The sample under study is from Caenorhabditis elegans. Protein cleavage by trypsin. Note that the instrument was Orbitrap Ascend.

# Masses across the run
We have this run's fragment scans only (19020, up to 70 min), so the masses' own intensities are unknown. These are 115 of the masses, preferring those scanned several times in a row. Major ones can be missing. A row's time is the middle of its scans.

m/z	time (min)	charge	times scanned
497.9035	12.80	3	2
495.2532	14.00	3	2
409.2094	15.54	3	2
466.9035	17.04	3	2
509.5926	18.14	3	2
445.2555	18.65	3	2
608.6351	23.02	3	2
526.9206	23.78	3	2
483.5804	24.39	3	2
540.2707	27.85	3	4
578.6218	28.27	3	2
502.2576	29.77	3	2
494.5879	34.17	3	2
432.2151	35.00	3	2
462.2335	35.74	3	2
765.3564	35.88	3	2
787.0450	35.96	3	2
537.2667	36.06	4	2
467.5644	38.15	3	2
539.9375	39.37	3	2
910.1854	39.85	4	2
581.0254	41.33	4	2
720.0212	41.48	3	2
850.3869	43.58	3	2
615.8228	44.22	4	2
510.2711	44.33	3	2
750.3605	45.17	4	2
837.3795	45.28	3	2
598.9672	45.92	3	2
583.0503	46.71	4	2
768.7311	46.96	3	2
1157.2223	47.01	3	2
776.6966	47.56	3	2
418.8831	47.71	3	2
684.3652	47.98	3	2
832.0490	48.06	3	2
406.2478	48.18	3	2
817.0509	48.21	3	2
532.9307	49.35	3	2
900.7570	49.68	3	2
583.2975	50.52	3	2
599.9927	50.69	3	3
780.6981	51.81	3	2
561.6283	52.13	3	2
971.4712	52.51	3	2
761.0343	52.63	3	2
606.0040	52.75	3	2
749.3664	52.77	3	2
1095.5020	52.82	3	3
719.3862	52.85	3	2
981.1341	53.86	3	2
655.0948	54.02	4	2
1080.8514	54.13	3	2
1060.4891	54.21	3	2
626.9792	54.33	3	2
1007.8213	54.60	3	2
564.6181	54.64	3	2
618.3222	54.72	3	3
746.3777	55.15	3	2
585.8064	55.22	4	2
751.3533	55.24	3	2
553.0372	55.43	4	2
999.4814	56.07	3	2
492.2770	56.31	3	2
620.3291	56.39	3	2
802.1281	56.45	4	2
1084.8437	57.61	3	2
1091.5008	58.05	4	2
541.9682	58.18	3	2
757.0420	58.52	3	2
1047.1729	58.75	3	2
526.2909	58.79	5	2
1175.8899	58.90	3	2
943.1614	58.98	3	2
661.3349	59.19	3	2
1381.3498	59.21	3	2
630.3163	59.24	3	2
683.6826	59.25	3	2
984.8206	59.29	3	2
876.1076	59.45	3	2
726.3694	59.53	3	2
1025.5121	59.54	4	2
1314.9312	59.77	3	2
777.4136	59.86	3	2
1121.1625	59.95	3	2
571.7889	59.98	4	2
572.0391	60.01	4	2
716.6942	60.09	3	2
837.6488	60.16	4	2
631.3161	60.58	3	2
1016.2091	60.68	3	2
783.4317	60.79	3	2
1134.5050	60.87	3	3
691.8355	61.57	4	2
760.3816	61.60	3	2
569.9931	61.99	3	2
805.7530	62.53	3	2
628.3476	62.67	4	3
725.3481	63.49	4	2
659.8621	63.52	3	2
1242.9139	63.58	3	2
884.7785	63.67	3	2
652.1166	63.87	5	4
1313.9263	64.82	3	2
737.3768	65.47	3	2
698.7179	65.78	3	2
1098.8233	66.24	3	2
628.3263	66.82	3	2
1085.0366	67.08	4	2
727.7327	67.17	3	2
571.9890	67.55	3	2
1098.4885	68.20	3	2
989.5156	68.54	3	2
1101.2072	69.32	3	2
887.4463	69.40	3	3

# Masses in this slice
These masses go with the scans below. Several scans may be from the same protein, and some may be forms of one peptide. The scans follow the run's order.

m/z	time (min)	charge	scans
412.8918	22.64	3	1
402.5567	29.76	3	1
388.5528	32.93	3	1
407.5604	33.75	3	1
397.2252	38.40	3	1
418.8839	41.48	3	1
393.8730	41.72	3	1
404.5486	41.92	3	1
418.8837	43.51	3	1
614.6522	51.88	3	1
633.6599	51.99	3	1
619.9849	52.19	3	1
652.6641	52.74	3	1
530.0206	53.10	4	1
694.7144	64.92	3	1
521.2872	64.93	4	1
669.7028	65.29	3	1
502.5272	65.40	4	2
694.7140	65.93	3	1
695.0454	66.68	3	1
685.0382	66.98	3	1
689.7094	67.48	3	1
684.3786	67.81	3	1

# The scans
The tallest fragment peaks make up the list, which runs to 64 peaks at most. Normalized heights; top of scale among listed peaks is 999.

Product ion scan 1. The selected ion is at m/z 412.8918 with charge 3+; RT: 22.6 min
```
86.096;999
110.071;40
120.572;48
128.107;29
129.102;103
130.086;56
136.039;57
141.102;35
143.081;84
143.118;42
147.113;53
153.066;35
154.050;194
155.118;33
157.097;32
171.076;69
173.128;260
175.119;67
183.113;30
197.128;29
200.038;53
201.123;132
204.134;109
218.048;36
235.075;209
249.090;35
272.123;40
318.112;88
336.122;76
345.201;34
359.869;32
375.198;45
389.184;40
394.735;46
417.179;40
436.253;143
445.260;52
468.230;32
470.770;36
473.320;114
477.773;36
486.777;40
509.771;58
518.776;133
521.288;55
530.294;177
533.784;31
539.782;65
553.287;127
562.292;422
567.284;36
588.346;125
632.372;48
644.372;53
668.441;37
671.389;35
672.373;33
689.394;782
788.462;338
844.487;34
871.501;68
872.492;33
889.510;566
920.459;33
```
Annotation: no ion series assigned
Proposed peptide: none found

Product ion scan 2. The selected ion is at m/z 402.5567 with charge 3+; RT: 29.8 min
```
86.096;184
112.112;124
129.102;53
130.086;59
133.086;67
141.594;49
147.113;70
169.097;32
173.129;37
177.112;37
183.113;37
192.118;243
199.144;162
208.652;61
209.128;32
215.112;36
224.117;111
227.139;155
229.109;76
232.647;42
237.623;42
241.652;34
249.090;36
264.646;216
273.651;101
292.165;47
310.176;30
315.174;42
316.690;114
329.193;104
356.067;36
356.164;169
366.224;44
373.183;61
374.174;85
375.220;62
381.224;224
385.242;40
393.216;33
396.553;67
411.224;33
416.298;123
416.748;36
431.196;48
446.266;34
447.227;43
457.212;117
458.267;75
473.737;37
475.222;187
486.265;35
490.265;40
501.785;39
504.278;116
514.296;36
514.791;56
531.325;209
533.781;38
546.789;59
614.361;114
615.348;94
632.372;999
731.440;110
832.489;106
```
Annotation:
147.113: y1
416.298: y3
208.652: y3^2
531.325: y4
632.372: y5
316.690: y5^2
731.440: y6
366.224: y6^2
832.489: y7
416.748: y7^2
490.265: y8^2
533.781: y9^2
227.139: b2
374.174: b3
475.222: b4
473.737: b8^2
129.102: y1-H2O
130.086: y1-NH3
514.296: y4-NH3
614.361: y5-H2O
615.348: y5-NH3
458.267: y8-CH4SO^2
501.785: y9-CH4SO^2
209.128: b2-H2O
310.176: b3-CH4SO
356.164: b3-H2O
411.224: b4-CH4SO
457.212: b4-H2O
112.112: a1
199.144: a2
447.227: a4
381.224: precursor-CH4SO^3
396.553: precursor-H2O^3
249.090: internal M(+15.99)T
373.183: internal TDR
486.265: internal TDRI
86.096: immonium L/I
Proposed peptide: (+26.02)-ISM(+15.99)TVTDRIK, probability 90%
Source protein: Zinc finger protein sdc-3 (sdc-3, P34706)

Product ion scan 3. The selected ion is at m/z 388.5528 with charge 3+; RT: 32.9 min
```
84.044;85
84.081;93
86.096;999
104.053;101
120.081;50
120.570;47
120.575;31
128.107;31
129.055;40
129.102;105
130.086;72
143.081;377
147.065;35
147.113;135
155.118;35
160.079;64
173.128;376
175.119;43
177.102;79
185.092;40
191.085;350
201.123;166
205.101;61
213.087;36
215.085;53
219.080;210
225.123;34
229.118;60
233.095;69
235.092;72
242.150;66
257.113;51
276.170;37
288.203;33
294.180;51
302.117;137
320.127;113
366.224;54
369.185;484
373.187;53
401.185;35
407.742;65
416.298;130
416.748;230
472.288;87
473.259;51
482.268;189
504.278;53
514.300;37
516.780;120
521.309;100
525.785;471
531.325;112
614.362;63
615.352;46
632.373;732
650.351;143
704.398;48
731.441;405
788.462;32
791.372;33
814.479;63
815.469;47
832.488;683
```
Against scan 2, this peptide measures about 42.01 Da lighter. Recurring here: scan 2's y1, y3, y4, y5, y6, y6^2, y7 and y7^2.
Annotation:
147.113: y1
416.298: y3
531.325: y4
632.373: y5
731.441: y6
366.224: y6^2
832.488: y7
416.748: y7^2
482.268: y8^2
525.785: y9^2
201.123: b2
129.102: y1-H2O
130.086: y1-NH3
514.300: y4-NH3
614.362: y5-H2O
615.352: y5-NH3
814.479: y7-H2O
815.469: y7-NH3
407.742: y7-H2O^2
473.259: y8-H2O^2
516.780: y9-H2O^2
173.128: a2
191.085: internal SM-CO
205.101: internal MT-CO
215.085: internal MT-H2O
219.080: internal SM
233.095: internal MT
302.117: internal SMT-H2O
320.127: internal SMT
84.081: immonium K-NH3
86.096: immonium L/I
104.053: immonium M
Proposed peptide: ISMTVTDRIK, probability 99%
Source protein: Zinc finger protein sdc-3 (sdc-3, P34706)

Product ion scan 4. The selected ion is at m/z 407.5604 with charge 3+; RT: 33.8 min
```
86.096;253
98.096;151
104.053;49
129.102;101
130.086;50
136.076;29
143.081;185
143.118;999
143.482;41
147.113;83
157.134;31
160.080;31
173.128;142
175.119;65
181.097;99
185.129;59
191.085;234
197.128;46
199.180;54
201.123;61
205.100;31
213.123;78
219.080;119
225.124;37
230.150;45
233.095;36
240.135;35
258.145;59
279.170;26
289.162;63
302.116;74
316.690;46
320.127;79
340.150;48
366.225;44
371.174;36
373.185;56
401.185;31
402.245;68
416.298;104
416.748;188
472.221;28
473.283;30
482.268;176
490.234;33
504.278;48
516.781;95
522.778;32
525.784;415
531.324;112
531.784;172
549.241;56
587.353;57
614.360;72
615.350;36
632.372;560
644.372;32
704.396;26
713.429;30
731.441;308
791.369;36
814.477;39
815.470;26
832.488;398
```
Relative to scan 3, this peptide measures about 57.02 Da heavier. Shared peaks include that scan's y4, y5, y6, y6^2, y7, y7^2, y8^2 and y9^2. Moved by the same mass: that scan's b2 to 258.145.
Annotation:
147.113: y1
416.298: y3
531.324: y4
632.372: y5
316.690: y5^2
731.441: y6
366.225: y6^2
832.488: y7
416.748: y7^2
482.268: y8^2
525.784: y9^2
258.145: b2
490.234: b4
129.102: y1-H2O
130.086: y1-NH3
614.360: y5-H2O
615.350: y5-NH3
713.429: y6-H2O
814.477: y7-H2O
815.470: y7-NH3
516.781: y9-H2O^2
240.135: b2-H2O
371.174: b3-H2O
472.221: b4-H2O
143.118: a1
230.150: a2
173.128: internal TV-CO
191.085: internal SM-CO
201.123: internal TV
205.100: internal MT-CO
219.080: internal SM
233.095: internal MT
302.116: internal SMT-H2O
320.127: internal SMT
373.185: internal TDR
86.096: immonium L/I
104.053: immonium M
Proposed peptide: (+57.02)-ISMTVTDRIK, probability 85%
Source protein: Zinc finger protein sdc-3 (sdc-3, P34706)

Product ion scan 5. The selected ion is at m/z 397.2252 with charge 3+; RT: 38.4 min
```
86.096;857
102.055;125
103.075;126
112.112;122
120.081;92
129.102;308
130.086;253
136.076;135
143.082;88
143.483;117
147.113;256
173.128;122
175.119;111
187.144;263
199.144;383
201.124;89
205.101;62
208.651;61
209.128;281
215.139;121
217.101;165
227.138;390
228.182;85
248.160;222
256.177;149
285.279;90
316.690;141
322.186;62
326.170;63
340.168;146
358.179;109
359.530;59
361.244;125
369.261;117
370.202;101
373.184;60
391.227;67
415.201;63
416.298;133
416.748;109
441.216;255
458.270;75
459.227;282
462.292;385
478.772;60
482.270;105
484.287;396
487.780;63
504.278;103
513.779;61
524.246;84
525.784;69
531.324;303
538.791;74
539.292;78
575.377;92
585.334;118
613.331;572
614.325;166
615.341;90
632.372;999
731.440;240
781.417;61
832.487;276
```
Against scan 2, this peptide measures about 15.99 Da lighter. Shared peaks include scan 2's y3, y3^2, y4, y5, y5^2, y6, y7 and y7^2. Moved by the same mass, divided by the ion's charge: scan 2's b3 to 358.179, b4 to 459.227, y8^2 to 482.270, y9^2 to 525.784.
Annotation:
147.113: y1
416.298: y3
208.651: y3^2
531.324: y4
632.372: y5
316.690: y5^2
731.440: y6
832.487: y7
416.748: y7^2
482.270: y8^2
525.784: y9^2
227.138: b2
358.179: b3
459.227: b4
129.102: y1-H2O
130.086: y1-NH3
615.341: y5-NH3
209.128: b2-H2O
340.168: b3-H2O
441.216: b4-H2O
112.112: a1
199.144: a2
173.128: internal TV-CO
201.124: internal TV
373.184: internal TDR
86.096: immonium L/I
Proposed peptide: (+26.02)-ISMTVTDRIK, probability 85%
Source protein: Zinc finger protein sdc-3 (sdc-3, P34706)

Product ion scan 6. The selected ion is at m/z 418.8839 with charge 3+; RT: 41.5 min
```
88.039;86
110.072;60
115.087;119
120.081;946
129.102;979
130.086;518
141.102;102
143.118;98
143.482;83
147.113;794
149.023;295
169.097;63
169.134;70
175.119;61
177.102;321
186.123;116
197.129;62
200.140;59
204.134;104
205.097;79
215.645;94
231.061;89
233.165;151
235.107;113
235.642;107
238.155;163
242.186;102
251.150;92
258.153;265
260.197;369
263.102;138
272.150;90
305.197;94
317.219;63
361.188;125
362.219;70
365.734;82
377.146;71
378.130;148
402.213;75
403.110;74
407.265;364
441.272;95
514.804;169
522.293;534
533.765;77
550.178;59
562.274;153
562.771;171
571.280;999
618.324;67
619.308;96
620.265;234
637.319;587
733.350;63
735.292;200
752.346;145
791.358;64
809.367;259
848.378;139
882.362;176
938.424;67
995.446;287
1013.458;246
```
Annotation:
147.113: y1
260.197: y2
407.265: y3
204.134: y3^2
522.293: y4
637.319: y5
809.367: y6
1013.458: y8
571.280: y9^2
242.186: b2
618.324: b5
733.350: b6
848.378: b7
995.446: b8
129.102: y1-H2O
130.086: y1-NH3
619.308: y5-H2O
791.358: y6-H2O
938.424: y7-H2O
562.274: y9-H2O^2
562.771: y9-NH3^2
141.102: b3-H2O^2
177.102: internal GF-CO
186.123: internal KG
205.097: internal GF
231.061: internal DD
235.107: internal DF-CO
263.102: internal DF
377.146: internal GFD(+57.02)
378.130: internal DDF
403.110: internal D(+57.02)DD
550.178: internal FD(+57.02)DD
88.039: immonium D
120.081: immonium F
Proposed peptide: IKGFD(+57.02)DDFIK, probability 70%
Source protein: Zinc finger protein sdc-3 (sdc-3, P34706), if the peptide is right

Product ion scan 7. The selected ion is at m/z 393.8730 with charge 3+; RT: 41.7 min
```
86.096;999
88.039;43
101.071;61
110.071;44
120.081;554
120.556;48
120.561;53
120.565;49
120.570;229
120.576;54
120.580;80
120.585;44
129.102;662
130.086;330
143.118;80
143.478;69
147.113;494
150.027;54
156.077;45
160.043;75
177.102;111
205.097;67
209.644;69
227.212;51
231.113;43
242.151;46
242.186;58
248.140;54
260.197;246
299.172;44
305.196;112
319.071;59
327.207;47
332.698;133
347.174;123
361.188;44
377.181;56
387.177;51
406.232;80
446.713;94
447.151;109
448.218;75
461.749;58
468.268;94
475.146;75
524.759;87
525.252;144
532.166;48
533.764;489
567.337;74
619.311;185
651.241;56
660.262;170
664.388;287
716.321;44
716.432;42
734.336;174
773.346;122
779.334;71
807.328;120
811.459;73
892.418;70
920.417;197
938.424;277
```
Annotation:
147.113: y1
260.197: y2
619.311: y5
734.336: y6
938.424: y8
533.764: y9^2
242.186: b2
773.346: b7
387.177: b7^2
920.417: b8
129.102: y1-H2O
130.086: y1-NH3
716.321: y6-H2O
524.759: y9-H2O^2
525.252: y9-NH3^2
892.418: a8
177.102: internal GF-CO
205.097: internal GF
448.218: internal KGFD
475.146: internal FDD(-18.01)D
86.096: immonium L/I
88.039: immonium D
120.081: immonium F
Proposed peptide: IKGFDD(-18.01)DFIK, probability 40%; else IKGFDDD(-18.01)FIK, probability 40%; else IKGFD(-18.01)DDFIK, probability 5%
Source protein: Zinc finger protein sdc-3 (sdc-3, P34706)

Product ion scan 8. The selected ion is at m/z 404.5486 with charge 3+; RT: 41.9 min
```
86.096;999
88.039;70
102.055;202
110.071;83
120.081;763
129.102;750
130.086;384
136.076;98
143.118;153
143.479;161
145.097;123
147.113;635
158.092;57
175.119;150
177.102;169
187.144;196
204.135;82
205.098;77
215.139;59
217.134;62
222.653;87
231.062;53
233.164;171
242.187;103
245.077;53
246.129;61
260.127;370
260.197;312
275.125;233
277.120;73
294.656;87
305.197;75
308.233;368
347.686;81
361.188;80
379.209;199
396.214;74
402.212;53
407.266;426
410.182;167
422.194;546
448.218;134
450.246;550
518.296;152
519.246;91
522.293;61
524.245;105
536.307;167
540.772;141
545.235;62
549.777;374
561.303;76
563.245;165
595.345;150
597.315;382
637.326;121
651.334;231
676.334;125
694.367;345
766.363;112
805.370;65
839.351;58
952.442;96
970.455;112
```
Annotation: no ion series assigned
Proposed peptide: no reliable match

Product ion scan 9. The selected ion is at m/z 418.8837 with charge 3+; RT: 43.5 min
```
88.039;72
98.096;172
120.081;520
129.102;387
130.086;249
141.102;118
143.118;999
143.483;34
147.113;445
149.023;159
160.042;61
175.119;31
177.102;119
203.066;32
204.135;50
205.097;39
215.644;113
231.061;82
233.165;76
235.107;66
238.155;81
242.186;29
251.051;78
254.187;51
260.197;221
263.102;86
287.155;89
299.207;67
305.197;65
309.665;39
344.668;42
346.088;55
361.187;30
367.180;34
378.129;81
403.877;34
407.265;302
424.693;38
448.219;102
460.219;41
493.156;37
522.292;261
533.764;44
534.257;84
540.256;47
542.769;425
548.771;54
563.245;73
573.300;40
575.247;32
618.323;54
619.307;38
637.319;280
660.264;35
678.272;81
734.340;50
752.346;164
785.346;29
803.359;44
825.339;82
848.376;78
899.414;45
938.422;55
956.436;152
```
Annotation:
147.113: y1
260.197: y2
407.265: y3
204.135: y3^2
522.292: y4
637.319: y5
752.346: y6
899.414: y7
956.436: y8
542.769: y9^2
299.207: b2
618.323: b5
309.665: b5^2
367.180: b6^2
848.376: b7
424.693: b7^2
129.102: y1-H2O
130.086: y1-NH3
242.186: y2-H2O
619.307: y5-H2O
734.340: y6-H2O
938.422: y8-H2O
533.764: y9-H2O^2
534.257: y9-NH3^2
141.102: b2-H2O^2
143.118: a1
177.102: internal GF-CO
203.066: internal DD-CO
205.097: internal GF
231.061: internal DD
235.107: internal FD-CO
263.102: internal FD
346.088: internal DDD
378.129: internal FDD
448.219: internal KGFD
493.156: internal FDDD
88.039: immonium D
120.081: immonium F
Proposed peptide: (+57.02)-IKGFDDDFIK, probability 80%; else IK(+57.02)GFDDDFIK, probability 5%
Source protein: Zinc finger protein sdc-3 (sdc-3, P34706)

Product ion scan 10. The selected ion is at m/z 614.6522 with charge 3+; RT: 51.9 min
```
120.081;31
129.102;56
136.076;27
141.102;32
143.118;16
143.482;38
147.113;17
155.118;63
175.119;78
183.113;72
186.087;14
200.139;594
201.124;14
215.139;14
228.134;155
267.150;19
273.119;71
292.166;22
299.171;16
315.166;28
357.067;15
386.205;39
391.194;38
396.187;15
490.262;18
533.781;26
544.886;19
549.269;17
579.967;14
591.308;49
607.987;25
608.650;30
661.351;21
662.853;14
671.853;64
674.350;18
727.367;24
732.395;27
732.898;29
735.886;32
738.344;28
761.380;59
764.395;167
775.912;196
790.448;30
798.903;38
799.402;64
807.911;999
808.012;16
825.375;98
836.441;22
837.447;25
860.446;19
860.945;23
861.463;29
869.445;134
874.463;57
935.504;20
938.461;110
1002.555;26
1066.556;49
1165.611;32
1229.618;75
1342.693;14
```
Annotation:
175.119: y1
391.194: y3
490.262: y4
591.308: y5
738.344: y6
825.375: y7
938.461: y8
1066.556: y9
533.781: y9^2
1229.618: y10
1342.693: y11
671.853: y11^2
735.886: y12^2
764.395: y13^2
807.911: y14^2
228.134: b2
315.166: b3
273.119: y2-NH3
674.350: y6-CH4SO
761.380: y7-CH4SO
874.463: y8-CH4SO
1002.555: y9-CH4SO
662.853: y11-H2O^2
727.367: y12-NH3^2
732.395: y13-CH4SO^2
775.912: y14-CH4SO^2
798.903: y14-H2O^2
799.402: y14-NH3^2
200.139: a2
608.650: precursor-H2O^3
183.113: internal IS-H2O
186.087: internal GQ
201.124: internal IS
292.166: internal YK
299.171: internal GQI
386.205: internal ISGQ
136.076: immonium Y
732.898: y13-CH4SO^2 isotope
Proposed peptide: NISGQIYKISM(+15.99)TVTDR, probability 99%
Source protein: Zinc finger protein sdc-3 (sdc-3, P34706)

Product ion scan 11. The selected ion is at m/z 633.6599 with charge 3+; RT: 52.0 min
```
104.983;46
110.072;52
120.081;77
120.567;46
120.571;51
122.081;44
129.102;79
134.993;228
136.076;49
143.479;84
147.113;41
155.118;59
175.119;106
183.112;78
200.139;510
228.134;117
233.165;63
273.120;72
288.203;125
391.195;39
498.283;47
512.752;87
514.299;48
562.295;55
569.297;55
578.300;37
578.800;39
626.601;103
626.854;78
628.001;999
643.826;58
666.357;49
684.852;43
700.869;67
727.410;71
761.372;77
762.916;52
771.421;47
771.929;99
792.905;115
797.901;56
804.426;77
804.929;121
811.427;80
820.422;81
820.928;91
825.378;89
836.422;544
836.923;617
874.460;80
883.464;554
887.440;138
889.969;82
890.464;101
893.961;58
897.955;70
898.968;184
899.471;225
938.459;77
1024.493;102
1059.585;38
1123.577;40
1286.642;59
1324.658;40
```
Compared with scan 10, this peptide measures about 57.02 Da heavier. Recurring here: scan 10's b2, y1, y3, y7 and y8. Moved by the same mass, divided by the ion's charge: scan 10's y9 to 1123.577, y9^2 to 562.295, y10 to 1286.642, y13^2 to 792.905, y14^2 to 836.422.
Annotation:
175.119: y1
391.195: y3
825.378: y7
938.459: y8
1123.577: y9
562.295: y9^2
1286.642: y10
643.826: y10^2
792.905: y13^2
836.422: y14^2
228.134: b2
273.120: y2-NH3
874.460: y8-CH4SO
1059.585: y9-CH4SO
804.426: y14-CH4SO^2
200.139: a2
136.076: immonium Y
804.929: y14-CH4SO^2 isotope
836.923: y14^2 isotope
Proposed peptide: NISGQIYK(+57.02)ISM(+15.99)TVTDR, probability 90%
Source protein: Zinc finger protein sdc-3 (sdc-3, P34706)

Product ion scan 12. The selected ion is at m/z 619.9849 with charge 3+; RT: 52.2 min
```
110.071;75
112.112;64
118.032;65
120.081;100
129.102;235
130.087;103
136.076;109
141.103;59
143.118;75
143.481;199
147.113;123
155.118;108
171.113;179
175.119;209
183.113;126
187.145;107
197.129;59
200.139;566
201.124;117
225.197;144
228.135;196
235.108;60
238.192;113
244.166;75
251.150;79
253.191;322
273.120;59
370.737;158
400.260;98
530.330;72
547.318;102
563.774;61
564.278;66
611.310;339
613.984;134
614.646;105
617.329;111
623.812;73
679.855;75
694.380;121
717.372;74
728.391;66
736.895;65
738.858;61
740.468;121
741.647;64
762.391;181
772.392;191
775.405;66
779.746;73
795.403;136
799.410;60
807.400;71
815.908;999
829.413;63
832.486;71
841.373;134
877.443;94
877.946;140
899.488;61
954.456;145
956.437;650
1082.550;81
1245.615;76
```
Relative to scan 10, the neutral mass is about 16.00 Da heavier. Recurring here: that scan's b2 and y1. Shifted by that mass, divided by the ion's charge: scan 10's y7 to 841.373, y8 to 954.456, y9 to 1082.550, y10 to 1245.615, y11^2 to 679.855.
Annotation:
175.119: y1
841.373: y7
954.456: y8
1082.550: y9
1245.615: y10
679.855: y11^2
772.392: y13^2
815.908: y14^2
228.135: b2
273.120: y2-NH3
807.400: y14-NH3^2
200.139: a2
613.984: precursor-H2O^3
136.076: immonium Y
Proposed peptide: NISGQIYKISM(+31.99)TVTDR, probability 85%
Source protein: Zinc finger protein sdc-3 (sdc-3, P34706)

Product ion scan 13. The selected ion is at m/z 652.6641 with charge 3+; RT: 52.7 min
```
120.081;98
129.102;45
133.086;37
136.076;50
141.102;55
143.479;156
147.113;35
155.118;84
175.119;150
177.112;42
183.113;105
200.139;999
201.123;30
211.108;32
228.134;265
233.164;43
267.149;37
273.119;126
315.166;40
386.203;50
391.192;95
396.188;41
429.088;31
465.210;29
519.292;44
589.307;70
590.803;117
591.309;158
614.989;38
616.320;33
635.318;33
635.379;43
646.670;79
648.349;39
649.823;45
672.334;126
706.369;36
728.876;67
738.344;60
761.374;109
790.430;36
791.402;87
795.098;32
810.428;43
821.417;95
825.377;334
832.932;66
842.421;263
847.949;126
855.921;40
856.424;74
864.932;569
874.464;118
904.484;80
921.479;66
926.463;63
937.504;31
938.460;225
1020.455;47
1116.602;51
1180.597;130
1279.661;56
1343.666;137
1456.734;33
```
Annotation:
175.119: y1
391.192: y3
591.309: y5
738.344: y6
825.377: y7
938.460: y8
1180.597: y9
590.803: y9^2
1343.666: y10
672.334: y10^2
1456.734: y11
728.876: y11^2
821.417: y13^2
864.932: y14^2
921.479: y15^2
228.134: b2
315.166: b3
273.119: y2-NH3
761.374: y7-CH4SO
874.464: y8-CH4SO
1279.661: y10-CH4SO
832.932: y14-CH4SO^2
855.921: y14-H2O^2
856.424: y14-NH3^2
211.108: b2-NH3
200.139: a2
646.670: precursor-H2O^3
183.113: internal IS-H2O
201.123: internal IS
386.203: internal ISGQ
136.076: immonium Y
Proposed peptide: NISGQIYK(+114.03)ISM(+15.99)TVTDR, probability 30%
Source protein: Zinc finger protein sdc-3 (sdc-3, P34706), if the peptide is right

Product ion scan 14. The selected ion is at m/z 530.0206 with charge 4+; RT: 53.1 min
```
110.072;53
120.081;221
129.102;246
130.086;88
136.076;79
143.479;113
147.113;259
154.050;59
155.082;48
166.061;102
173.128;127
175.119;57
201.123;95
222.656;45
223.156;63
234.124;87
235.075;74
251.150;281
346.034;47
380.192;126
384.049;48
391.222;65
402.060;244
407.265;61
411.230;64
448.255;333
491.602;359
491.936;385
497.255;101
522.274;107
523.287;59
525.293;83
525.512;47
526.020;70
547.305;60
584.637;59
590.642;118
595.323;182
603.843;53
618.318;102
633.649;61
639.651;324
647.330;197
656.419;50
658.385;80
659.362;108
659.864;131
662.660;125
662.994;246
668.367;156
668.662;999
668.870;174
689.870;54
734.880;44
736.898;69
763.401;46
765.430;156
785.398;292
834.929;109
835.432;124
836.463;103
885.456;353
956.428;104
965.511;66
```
Annotation:
147.113: y1
407.265: y3
956.428: y8
734.880: y12^2
785.398: y13^2
834.929: y14^2
885.456: y15^2
590.642: y15^3
639.651: y16^3
668.662: y17^3
201.123: b2
129.102: y1-H2O
130.086: y1-NH3
173.128: a2
525.512: precursor-H2O^4
120.081: immonium F
835.432: y14^2 isotope
Proposed peptide: ISM(+15.99)TVTDRIKGFDDDFIK, probability 99%
Source protein: Zinc finger protein sdc-3 (sdc-3, P34706)

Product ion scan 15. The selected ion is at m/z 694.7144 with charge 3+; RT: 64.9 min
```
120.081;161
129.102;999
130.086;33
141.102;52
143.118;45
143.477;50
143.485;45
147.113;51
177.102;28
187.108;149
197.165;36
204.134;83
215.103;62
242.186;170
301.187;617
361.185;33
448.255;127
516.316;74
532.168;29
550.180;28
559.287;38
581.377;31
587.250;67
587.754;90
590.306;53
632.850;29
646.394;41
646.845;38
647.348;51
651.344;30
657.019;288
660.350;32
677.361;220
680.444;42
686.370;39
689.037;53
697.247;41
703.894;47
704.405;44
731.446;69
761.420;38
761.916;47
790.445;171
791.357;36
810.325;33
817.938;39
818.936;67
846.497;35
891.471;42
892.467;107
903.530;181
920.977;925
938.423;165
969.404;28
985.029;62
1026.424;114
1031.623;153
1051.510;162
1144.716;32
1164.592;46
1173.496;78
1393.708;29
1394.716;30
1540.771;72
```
Annotation: no ion series assigned
Proposed peptide: not identified

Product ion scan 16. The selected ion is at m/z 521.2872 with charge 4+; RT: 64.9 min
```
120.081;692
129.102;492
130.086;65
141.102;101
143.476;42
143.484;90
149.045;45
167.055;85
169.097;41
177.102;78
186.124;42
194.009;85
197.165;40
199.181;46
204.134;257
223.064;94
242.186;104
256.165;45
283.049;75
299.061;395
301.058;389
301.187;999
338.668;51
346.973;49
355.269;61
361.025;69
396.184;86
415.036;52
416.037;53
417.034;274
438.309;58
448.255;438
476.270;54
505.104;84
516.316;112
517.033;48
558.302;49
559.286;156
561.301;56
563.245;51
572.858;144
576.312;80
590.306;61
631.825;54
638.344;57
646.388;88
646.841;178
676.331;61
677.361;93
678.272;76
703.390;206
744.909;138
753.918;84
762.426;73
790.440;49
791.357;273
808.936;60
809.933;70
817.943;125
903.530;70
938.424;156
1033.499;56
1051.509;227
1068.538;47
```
Annotation: no ion series assigned
Proposed peptide: no confident match

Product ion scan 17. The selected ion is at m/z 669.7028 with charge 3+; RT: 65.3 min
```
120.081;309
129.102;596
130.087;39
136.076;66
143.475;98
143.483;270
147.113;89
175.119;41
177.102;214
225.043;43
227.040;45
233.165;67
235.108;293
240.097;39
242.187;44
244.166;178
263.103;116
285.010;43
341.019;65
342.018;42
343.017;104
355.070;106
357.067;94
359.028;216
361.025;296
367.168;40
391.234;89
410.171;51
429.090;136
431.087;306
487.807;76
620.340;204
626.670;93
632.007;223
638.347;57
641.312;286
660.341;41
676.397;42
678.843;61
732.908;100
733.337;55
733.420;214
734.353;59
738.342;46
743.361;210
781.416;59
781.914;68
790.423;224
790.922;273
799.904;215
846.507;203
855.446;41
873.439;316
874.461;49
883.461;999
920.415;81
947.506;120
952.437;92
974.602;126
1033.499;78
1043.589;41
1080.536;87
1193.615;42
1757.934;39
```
Annotation:
147.113: y1
244.166: y2
391.234: y3
620.340: y5
733.420: y6
846.507: y7
974.602: y8
487.807: y8^2
732.908: y12^2
781.416: y13^2
883.461: y15^2
947.506: y16^2
632.007: y16^3
242.187: b2
920.415: b8
1033.499: b9
129.102: y1-H2O
130.087: y1-NH3
874.461: y15-H2O^2
120.081: immonium F
781.914: y13^2 isotope
Proposed peptide: IKGFD(-18.01)DDFIKLLTQFPK, probability 75%; else IKGFDDD(-18.01)FIKLLTQFPK, probability 5%; else IKGFDD(-18.01)DFIKLLTQFPK, probability 5%
Source protein: Zinc finger protein sdc-3 (sdc-3, P34706)

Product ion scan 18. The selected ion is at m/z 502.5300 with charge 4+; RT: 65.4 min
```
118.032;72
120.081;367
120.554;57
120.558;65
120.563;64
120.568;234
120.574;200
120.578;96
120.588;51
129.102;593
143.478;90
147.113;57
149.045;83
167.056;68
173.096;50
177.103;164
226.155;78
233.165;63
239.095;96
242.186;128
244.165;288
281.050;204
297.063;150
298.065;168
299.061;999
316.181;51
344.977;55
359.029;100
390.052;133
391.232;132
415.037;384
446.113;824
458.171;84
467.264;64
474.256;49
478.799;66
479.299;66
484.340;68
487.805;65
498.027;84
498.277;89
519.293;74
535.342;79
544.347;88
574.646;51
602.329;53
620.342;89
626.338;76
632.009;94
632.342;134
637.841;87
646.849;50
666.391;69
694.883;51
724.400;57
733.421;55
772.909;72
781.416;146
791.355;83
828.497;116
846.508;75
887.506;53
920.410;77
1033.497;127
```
Annotation:
147.113: y1
244.165: y2
391.232: y3
519.293: y4
620.342: y5
733.421: y6
846.508: y7
487.805: y8^2
544.347: y9^2
666.391: y11^2
781.416: y13^2
632.009: y16^3
474.256: y16^4
242.186: b2
920.410: b8
1033.497: b9
637.841: b11^2
129.102: y1-H2O
226.155: y2-H2O
602.329: y5-H2O
828.497: y7-H2O
478.799: y8-H2O^2
535.342: y9-H2O^2
772.909: y13-NH3^2
498.027: precursor-H2O^4
498.277: precursor-NH3^4
120.081: immonium F
479.299: y8-H2O^2 isotope
632.342: y16^3 isotope
Proposed peptide: IKGFDDD(-18.01)FIKLLTQFPK, probability 60%; else IKGFD(-18.01)DDFIKLLTQFPK, probability 10%; else IKGFDD(-18.01)DFIKLLTQFPK, probability 10%
Source protein: Zinc finger protein sdc-3 (sdc-3, P34706), if the peptide is right

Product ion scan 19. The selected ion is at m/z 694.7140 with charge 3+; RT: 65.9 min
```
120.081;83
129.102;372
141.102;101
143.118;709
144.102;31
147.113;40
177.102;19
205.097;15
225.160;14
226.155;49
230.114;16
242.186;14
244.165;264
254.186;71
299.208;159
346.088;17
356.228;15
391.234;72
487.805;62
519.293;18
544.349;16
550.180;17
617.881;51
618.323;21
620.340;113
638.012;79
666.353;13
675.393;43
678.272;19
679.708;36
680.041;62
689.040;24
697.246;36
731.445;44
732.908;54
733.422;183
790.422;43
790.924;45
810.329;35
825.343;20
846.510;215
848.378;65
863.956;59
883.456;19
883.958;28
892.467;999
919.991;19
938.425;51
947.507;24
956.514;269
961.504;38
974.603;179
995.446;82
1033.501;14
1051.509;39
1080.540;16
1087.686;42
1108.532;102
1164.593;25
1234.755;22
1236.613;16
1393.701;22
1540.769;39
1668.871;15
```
Annotation:
147.113: y1
244.165: y2
391.234: y3
519.293: y4
620.340: y5
733.422: y6
846.510: y7
974.603: y8
487.805: y8^2
1087.686: y9
544.349: y9^2
1234.755: y10
617.881: y10^2
675.393: y11^2
732.908: y12^2
790.422: y13^2
863.956: y14^2
892.467: y15^2
956.514: y16^2
638.012: y16^3
299.208: b2
356.228: b3
618.323: b5
848.378: b7
995.446: b8
1108.532: b9
919.991: b15^2
129.102: y1-H2O
226.155: y2-H2O
883.456: y15-H2O^2
883.958: y15-NH3^2
947.507: y16-H2O^2
141.102: b2-H2O^2
666.353: b11-H2O^2
143.118: a1
1080.540: a9
689.040: precursor-NH3^3
177.102: internal GF-CO
205.097: internal GF
230.114: internal TQ
242.186: internal IK
346.088: internal DDD
120.081: immonium F
790.924: y13^2 isotope
Proposed peptide: (+57.02)-IKGFDDDFIKLLTQFPK, probability 50%; else IK(+57.02)GFDDDFIKLLTQFPK, probability 20%
Source protein: Zinc finger protein sdc-3 (sdc-3, P34706), if the peptide is right

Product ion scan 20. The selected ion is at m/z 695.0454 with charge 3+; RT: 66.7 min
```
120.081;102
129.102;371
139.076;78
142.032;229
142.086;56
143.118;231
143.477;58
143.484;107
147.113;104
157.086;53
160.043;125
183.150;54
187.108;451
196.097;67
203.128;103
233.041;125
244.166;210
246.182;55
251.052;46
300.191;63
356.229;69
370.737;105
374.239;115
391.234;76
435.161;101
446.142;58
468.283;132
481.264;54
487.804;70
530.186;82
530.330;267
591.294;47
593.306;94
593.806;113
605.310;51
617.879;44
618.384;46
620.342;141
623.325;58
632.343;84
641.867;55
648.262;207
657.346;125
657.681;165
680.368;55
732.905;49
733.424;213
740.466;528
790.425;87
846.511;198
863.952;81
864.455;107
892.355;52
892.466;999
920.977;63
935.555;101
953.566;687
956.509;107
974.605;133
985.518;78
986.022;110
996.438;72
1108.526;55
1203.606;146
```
Annotation:
147.113: y1
244.166: y2
391.234: y3
620.342: y5
733.424: y6
846.511: y7
974.605: y8
487.804: y8^2
617.879: y10^2
732.905: y12^2
790.425: y13^2
863.952: y14^2
892.466: y15^2
985.518: y16^2
657.346: y16^3
300.191: b2
996.438: b8
129.102: y1-H2O
142.086: b2-NH3^2
120.081: immonium F
618.384: y10^2 isotope
657.681: y16^3 isotope
864.455: y14^2 isotope
986.022: y16^2 isotope
Proposed peptide: IK(+58.01)GFDDDFIKLLTQFPK, probability 40%
Source protein: Zinc finger protein sdc-3 (sdc-3, P34706), if the peptide is right

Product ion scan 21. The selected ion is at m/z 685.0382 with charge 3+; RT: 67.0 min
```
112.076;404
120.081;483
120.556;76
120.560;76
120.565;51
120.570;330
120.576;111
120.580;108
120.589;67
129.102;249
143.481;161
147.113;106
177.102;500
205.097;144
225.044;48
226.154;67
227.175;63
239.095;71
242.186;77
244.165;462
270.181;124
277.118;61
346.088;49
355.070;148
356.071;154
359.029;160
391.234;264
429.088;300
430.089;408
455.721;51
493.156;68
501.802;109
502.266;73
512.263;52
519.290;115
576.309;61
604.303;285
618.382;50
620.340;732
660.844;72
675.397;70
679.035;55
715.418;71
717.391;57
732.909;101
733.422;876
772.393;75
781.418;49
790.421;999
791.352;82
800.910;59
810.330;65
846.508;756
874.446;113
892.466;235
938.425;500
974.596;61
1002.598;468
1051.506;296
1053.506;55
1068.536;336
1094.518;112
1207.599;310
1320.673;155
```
Annotation:
147.113: y1
244.165: y2
391.234: y3
519.290: y4
620.340: y5
733.422: y6
846.508: y7
1002.598: y8
501.802: y8^2
242.186: b2
791.352: b7
938.425: b8
1051.506: b9
1207.599: b10
604.303: b10^2
1320.673: b11
660.844: b11^2
717.391: b12^2
129.102: y1-H2O
226.154: y2-H2O
502.266: y4-NH3
715.418: y6-H2O
679.035: precursor-H2O^3
177.102: internal GF-CO
205.097: internal GF
227.175: internal LL
270.181: internal IK(+27.99)
346.088: internal DDD
493.156: internal FDDD
120.081: immonium F
Proposed peptide: IKGFDDDFIK(+27.99)LLTQFPK, probability 90%
Source protein: Zinc finger protein sdc-3 (sdc-3, P34706)

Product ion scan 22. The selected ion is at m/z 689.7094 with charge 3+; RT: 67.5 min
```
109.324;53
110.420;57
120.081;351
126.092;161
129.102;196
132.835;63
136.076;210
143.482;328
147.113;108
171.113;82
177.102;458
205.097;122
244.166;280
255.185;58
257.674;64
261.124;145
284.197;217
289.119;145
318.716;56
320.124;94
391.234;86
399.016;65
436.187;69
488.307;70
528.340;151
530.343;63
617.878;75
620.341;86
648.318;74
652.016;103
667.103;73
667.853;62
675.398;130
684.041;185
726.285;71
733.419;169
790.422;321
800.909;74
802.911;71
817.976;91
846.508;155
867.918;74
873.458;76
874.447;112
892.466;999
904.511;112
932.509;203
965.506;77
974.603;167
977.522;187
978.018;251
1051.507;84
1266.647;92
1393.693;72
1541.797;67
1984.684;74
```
Against scan 21, this peptide measures about 14.01 Da heavier. Recurring here: that scan's y1, y2, y3, y5, y6 and y7. Shifted by that mass, divided by the ion's charge: that scan's b11^2 to 667.853.
Annotation:
147.113: y1
244.166: y2
391.234: y3
620.341: y5
733.419: y6
846.508: y7
974.603: y8
617.878: y10^2
675.398: y11^2
790.422: y13^2
892.466: y15^2
977.522: y16^2
652.016: y16^3
284.197: b2
171.113: b3^2
667.853: b11^2
129.102: y1-H2O
684.041: precursor-NH3^3
177.102: internal GF-CO
205.097: internal GF
320.124: internal GFD
120.081: immonium F
126.092: immonium K(ac)-NH3
978.018: y16^2 isotope
Proposed peptide: IK(+42.01)GFDDDFIKLLTQFPK, probability 85%
Source protein: Zinc finger protein sdc-3 (sdc-3, P34706)

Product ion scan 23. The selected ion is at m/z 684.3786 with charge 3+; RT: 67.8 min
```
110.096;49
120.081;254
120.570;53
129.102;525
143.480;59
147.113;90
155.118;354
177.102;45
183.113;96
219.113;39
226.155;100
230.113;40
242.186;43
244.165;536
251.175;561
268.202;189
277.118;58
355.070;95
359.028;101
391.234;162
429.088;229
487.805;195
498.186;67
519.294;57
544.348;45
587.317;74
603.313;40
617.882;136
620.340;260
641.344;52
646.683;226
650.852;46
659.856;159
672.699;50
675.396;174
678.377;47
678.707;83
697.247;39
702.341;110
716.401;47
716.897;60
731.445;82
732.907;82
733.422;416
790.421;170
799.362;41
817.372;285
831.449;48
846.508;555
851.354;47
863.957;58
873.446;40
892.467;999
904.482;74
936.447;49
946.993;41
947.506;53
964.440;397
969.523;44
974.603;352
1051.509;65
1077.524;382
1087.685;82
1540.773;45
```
Compared with scan 21, the neutral mass is about 1.98 Da lighter. Recurring here: scan 21's y1, y2, y3, y4, y5, y6 and y7. Moved by the same mass, divided by the ion's charge: that scan's b10^2 to 603.313, b11^2 to 659.856, b12^2 to 716.401.
Annotation:
147.113: y1
244.165: y2
391.234: y3
519.294: y4
620.340: y5
733.422: y6
846.508: y7
974.603: y8
487.805: y8^2
1087.685: y9
544.348: y9^2
617.882: y10^2
675.396: y11^2
732.907: y12^2
790.421: y13^2
863.957: y14^2
892.467: y15^2
268.202: b2
587.317: b5
702.341: b6
817.372: b7
964.440: b8
1077.524: b9
603.313: b10^2
659.856: b11^2
716.401: b12^2
904.482: b15^2
129.102: y1-H2O
226.155: y2-H2O
947.506: y16-H2O^2
251.175: b2-NH3
799.362: b7-H2O
650.852: b11-H2O^2
936.447: a8
678.377: precursor-H2O^3
678.707: precursor-NH3^3
230.113: internal TQ
242.186: internal IK
120.081: immonium F
716.897: b12^2 isotope
Proposed peptide: (+26.02)-IKGFDDDFIKLLTQFPK, probability 65%
Source protein: Zinc finger protein sdc-3 (sdc-3, P34706), if the peptide is right

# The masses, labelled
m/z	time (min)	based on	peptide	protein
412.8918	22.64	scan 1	unknown	-
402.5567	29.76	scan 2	(+26.02)-ISM(+15.99)TVTDRIK	sdc-3
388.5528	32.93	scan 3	ISMTVTDRIK	sdc-3
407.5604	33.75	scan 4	(+57.02)-ISMTVTDRIK	sdc-3
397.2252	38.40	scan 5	(+26.02)-ISMTVTDRIK	sdc-3
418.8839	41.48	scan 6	IKGFD(+57.02)DDFIK (uncertain)	sdc-3, if the peptide is right
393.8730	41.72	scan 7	IKGFDD(-18.01)DFIK (site uncertain)	sdc-3
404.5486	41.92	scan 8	unknown	-
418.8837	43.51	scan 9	(+57.02)-IKGFDDDFIK (site uncertain)	sdc-3
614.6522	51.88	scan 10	NISGQIYKISM(+15.99)TVTDR	sdc-3
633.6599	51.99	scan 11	NISGQIYK(+57.02)ISM(+15.99)TVTDR	sdc-3
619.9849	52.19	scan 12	NISGQIYKISM(+31.99)TVTDR	sdc-3
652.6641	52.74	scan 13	NISGQIYK(+114.03)ISM(+15.99)TVTDR (only a guess)	sdc-3, if the peptide is right
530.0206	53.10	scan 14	ISM(+15.99)TVTDRIKGFDDDFIK	sdc-3
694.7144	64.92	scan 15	unknown	-
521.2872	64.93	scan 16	unknown	-
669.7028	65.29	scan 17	IKGFD(-18.01)DDFIKLLTQFPK (site uncertain)	sdc-3
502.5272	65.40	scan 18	IKGFDDD(-18.01)FIKLLTQFPK (uncertain)	sdc-3, if the peptide is right
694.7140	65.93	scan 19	(+57.02)-IKGFDDDFIKLLTQFPK (uncertain)	sdc-3, if the peptide is right
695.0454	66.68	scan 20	IK(+58.01)GFDDDFIKLLTQFPK (only a guess)	sdc-3, if the peptide is right
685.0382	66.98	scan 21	IKGFDDDFIK(+27.99)LLTQFPK	sdc-3
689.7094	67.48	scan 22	IK(+42.01)GFDDDFIKLLTQFPK	sdc-3
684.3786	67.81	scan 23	(+26.02)-IKGFDDDFIKLLTQFPK (uncertain)	sdc-3, if the peptide is right

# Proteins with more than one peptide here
- Scans 2, 3, 4, 5, 7, 9, 10, 11, 12, 14, 17, 21 and 22: 5 peptides of Zinc finger protein sdc-3 (sdc-3, P34706). These scans cover residues 1846-1878 of its 2150 residues. Scans 6, 13, 18, 19, 20 and 23 may belong here too.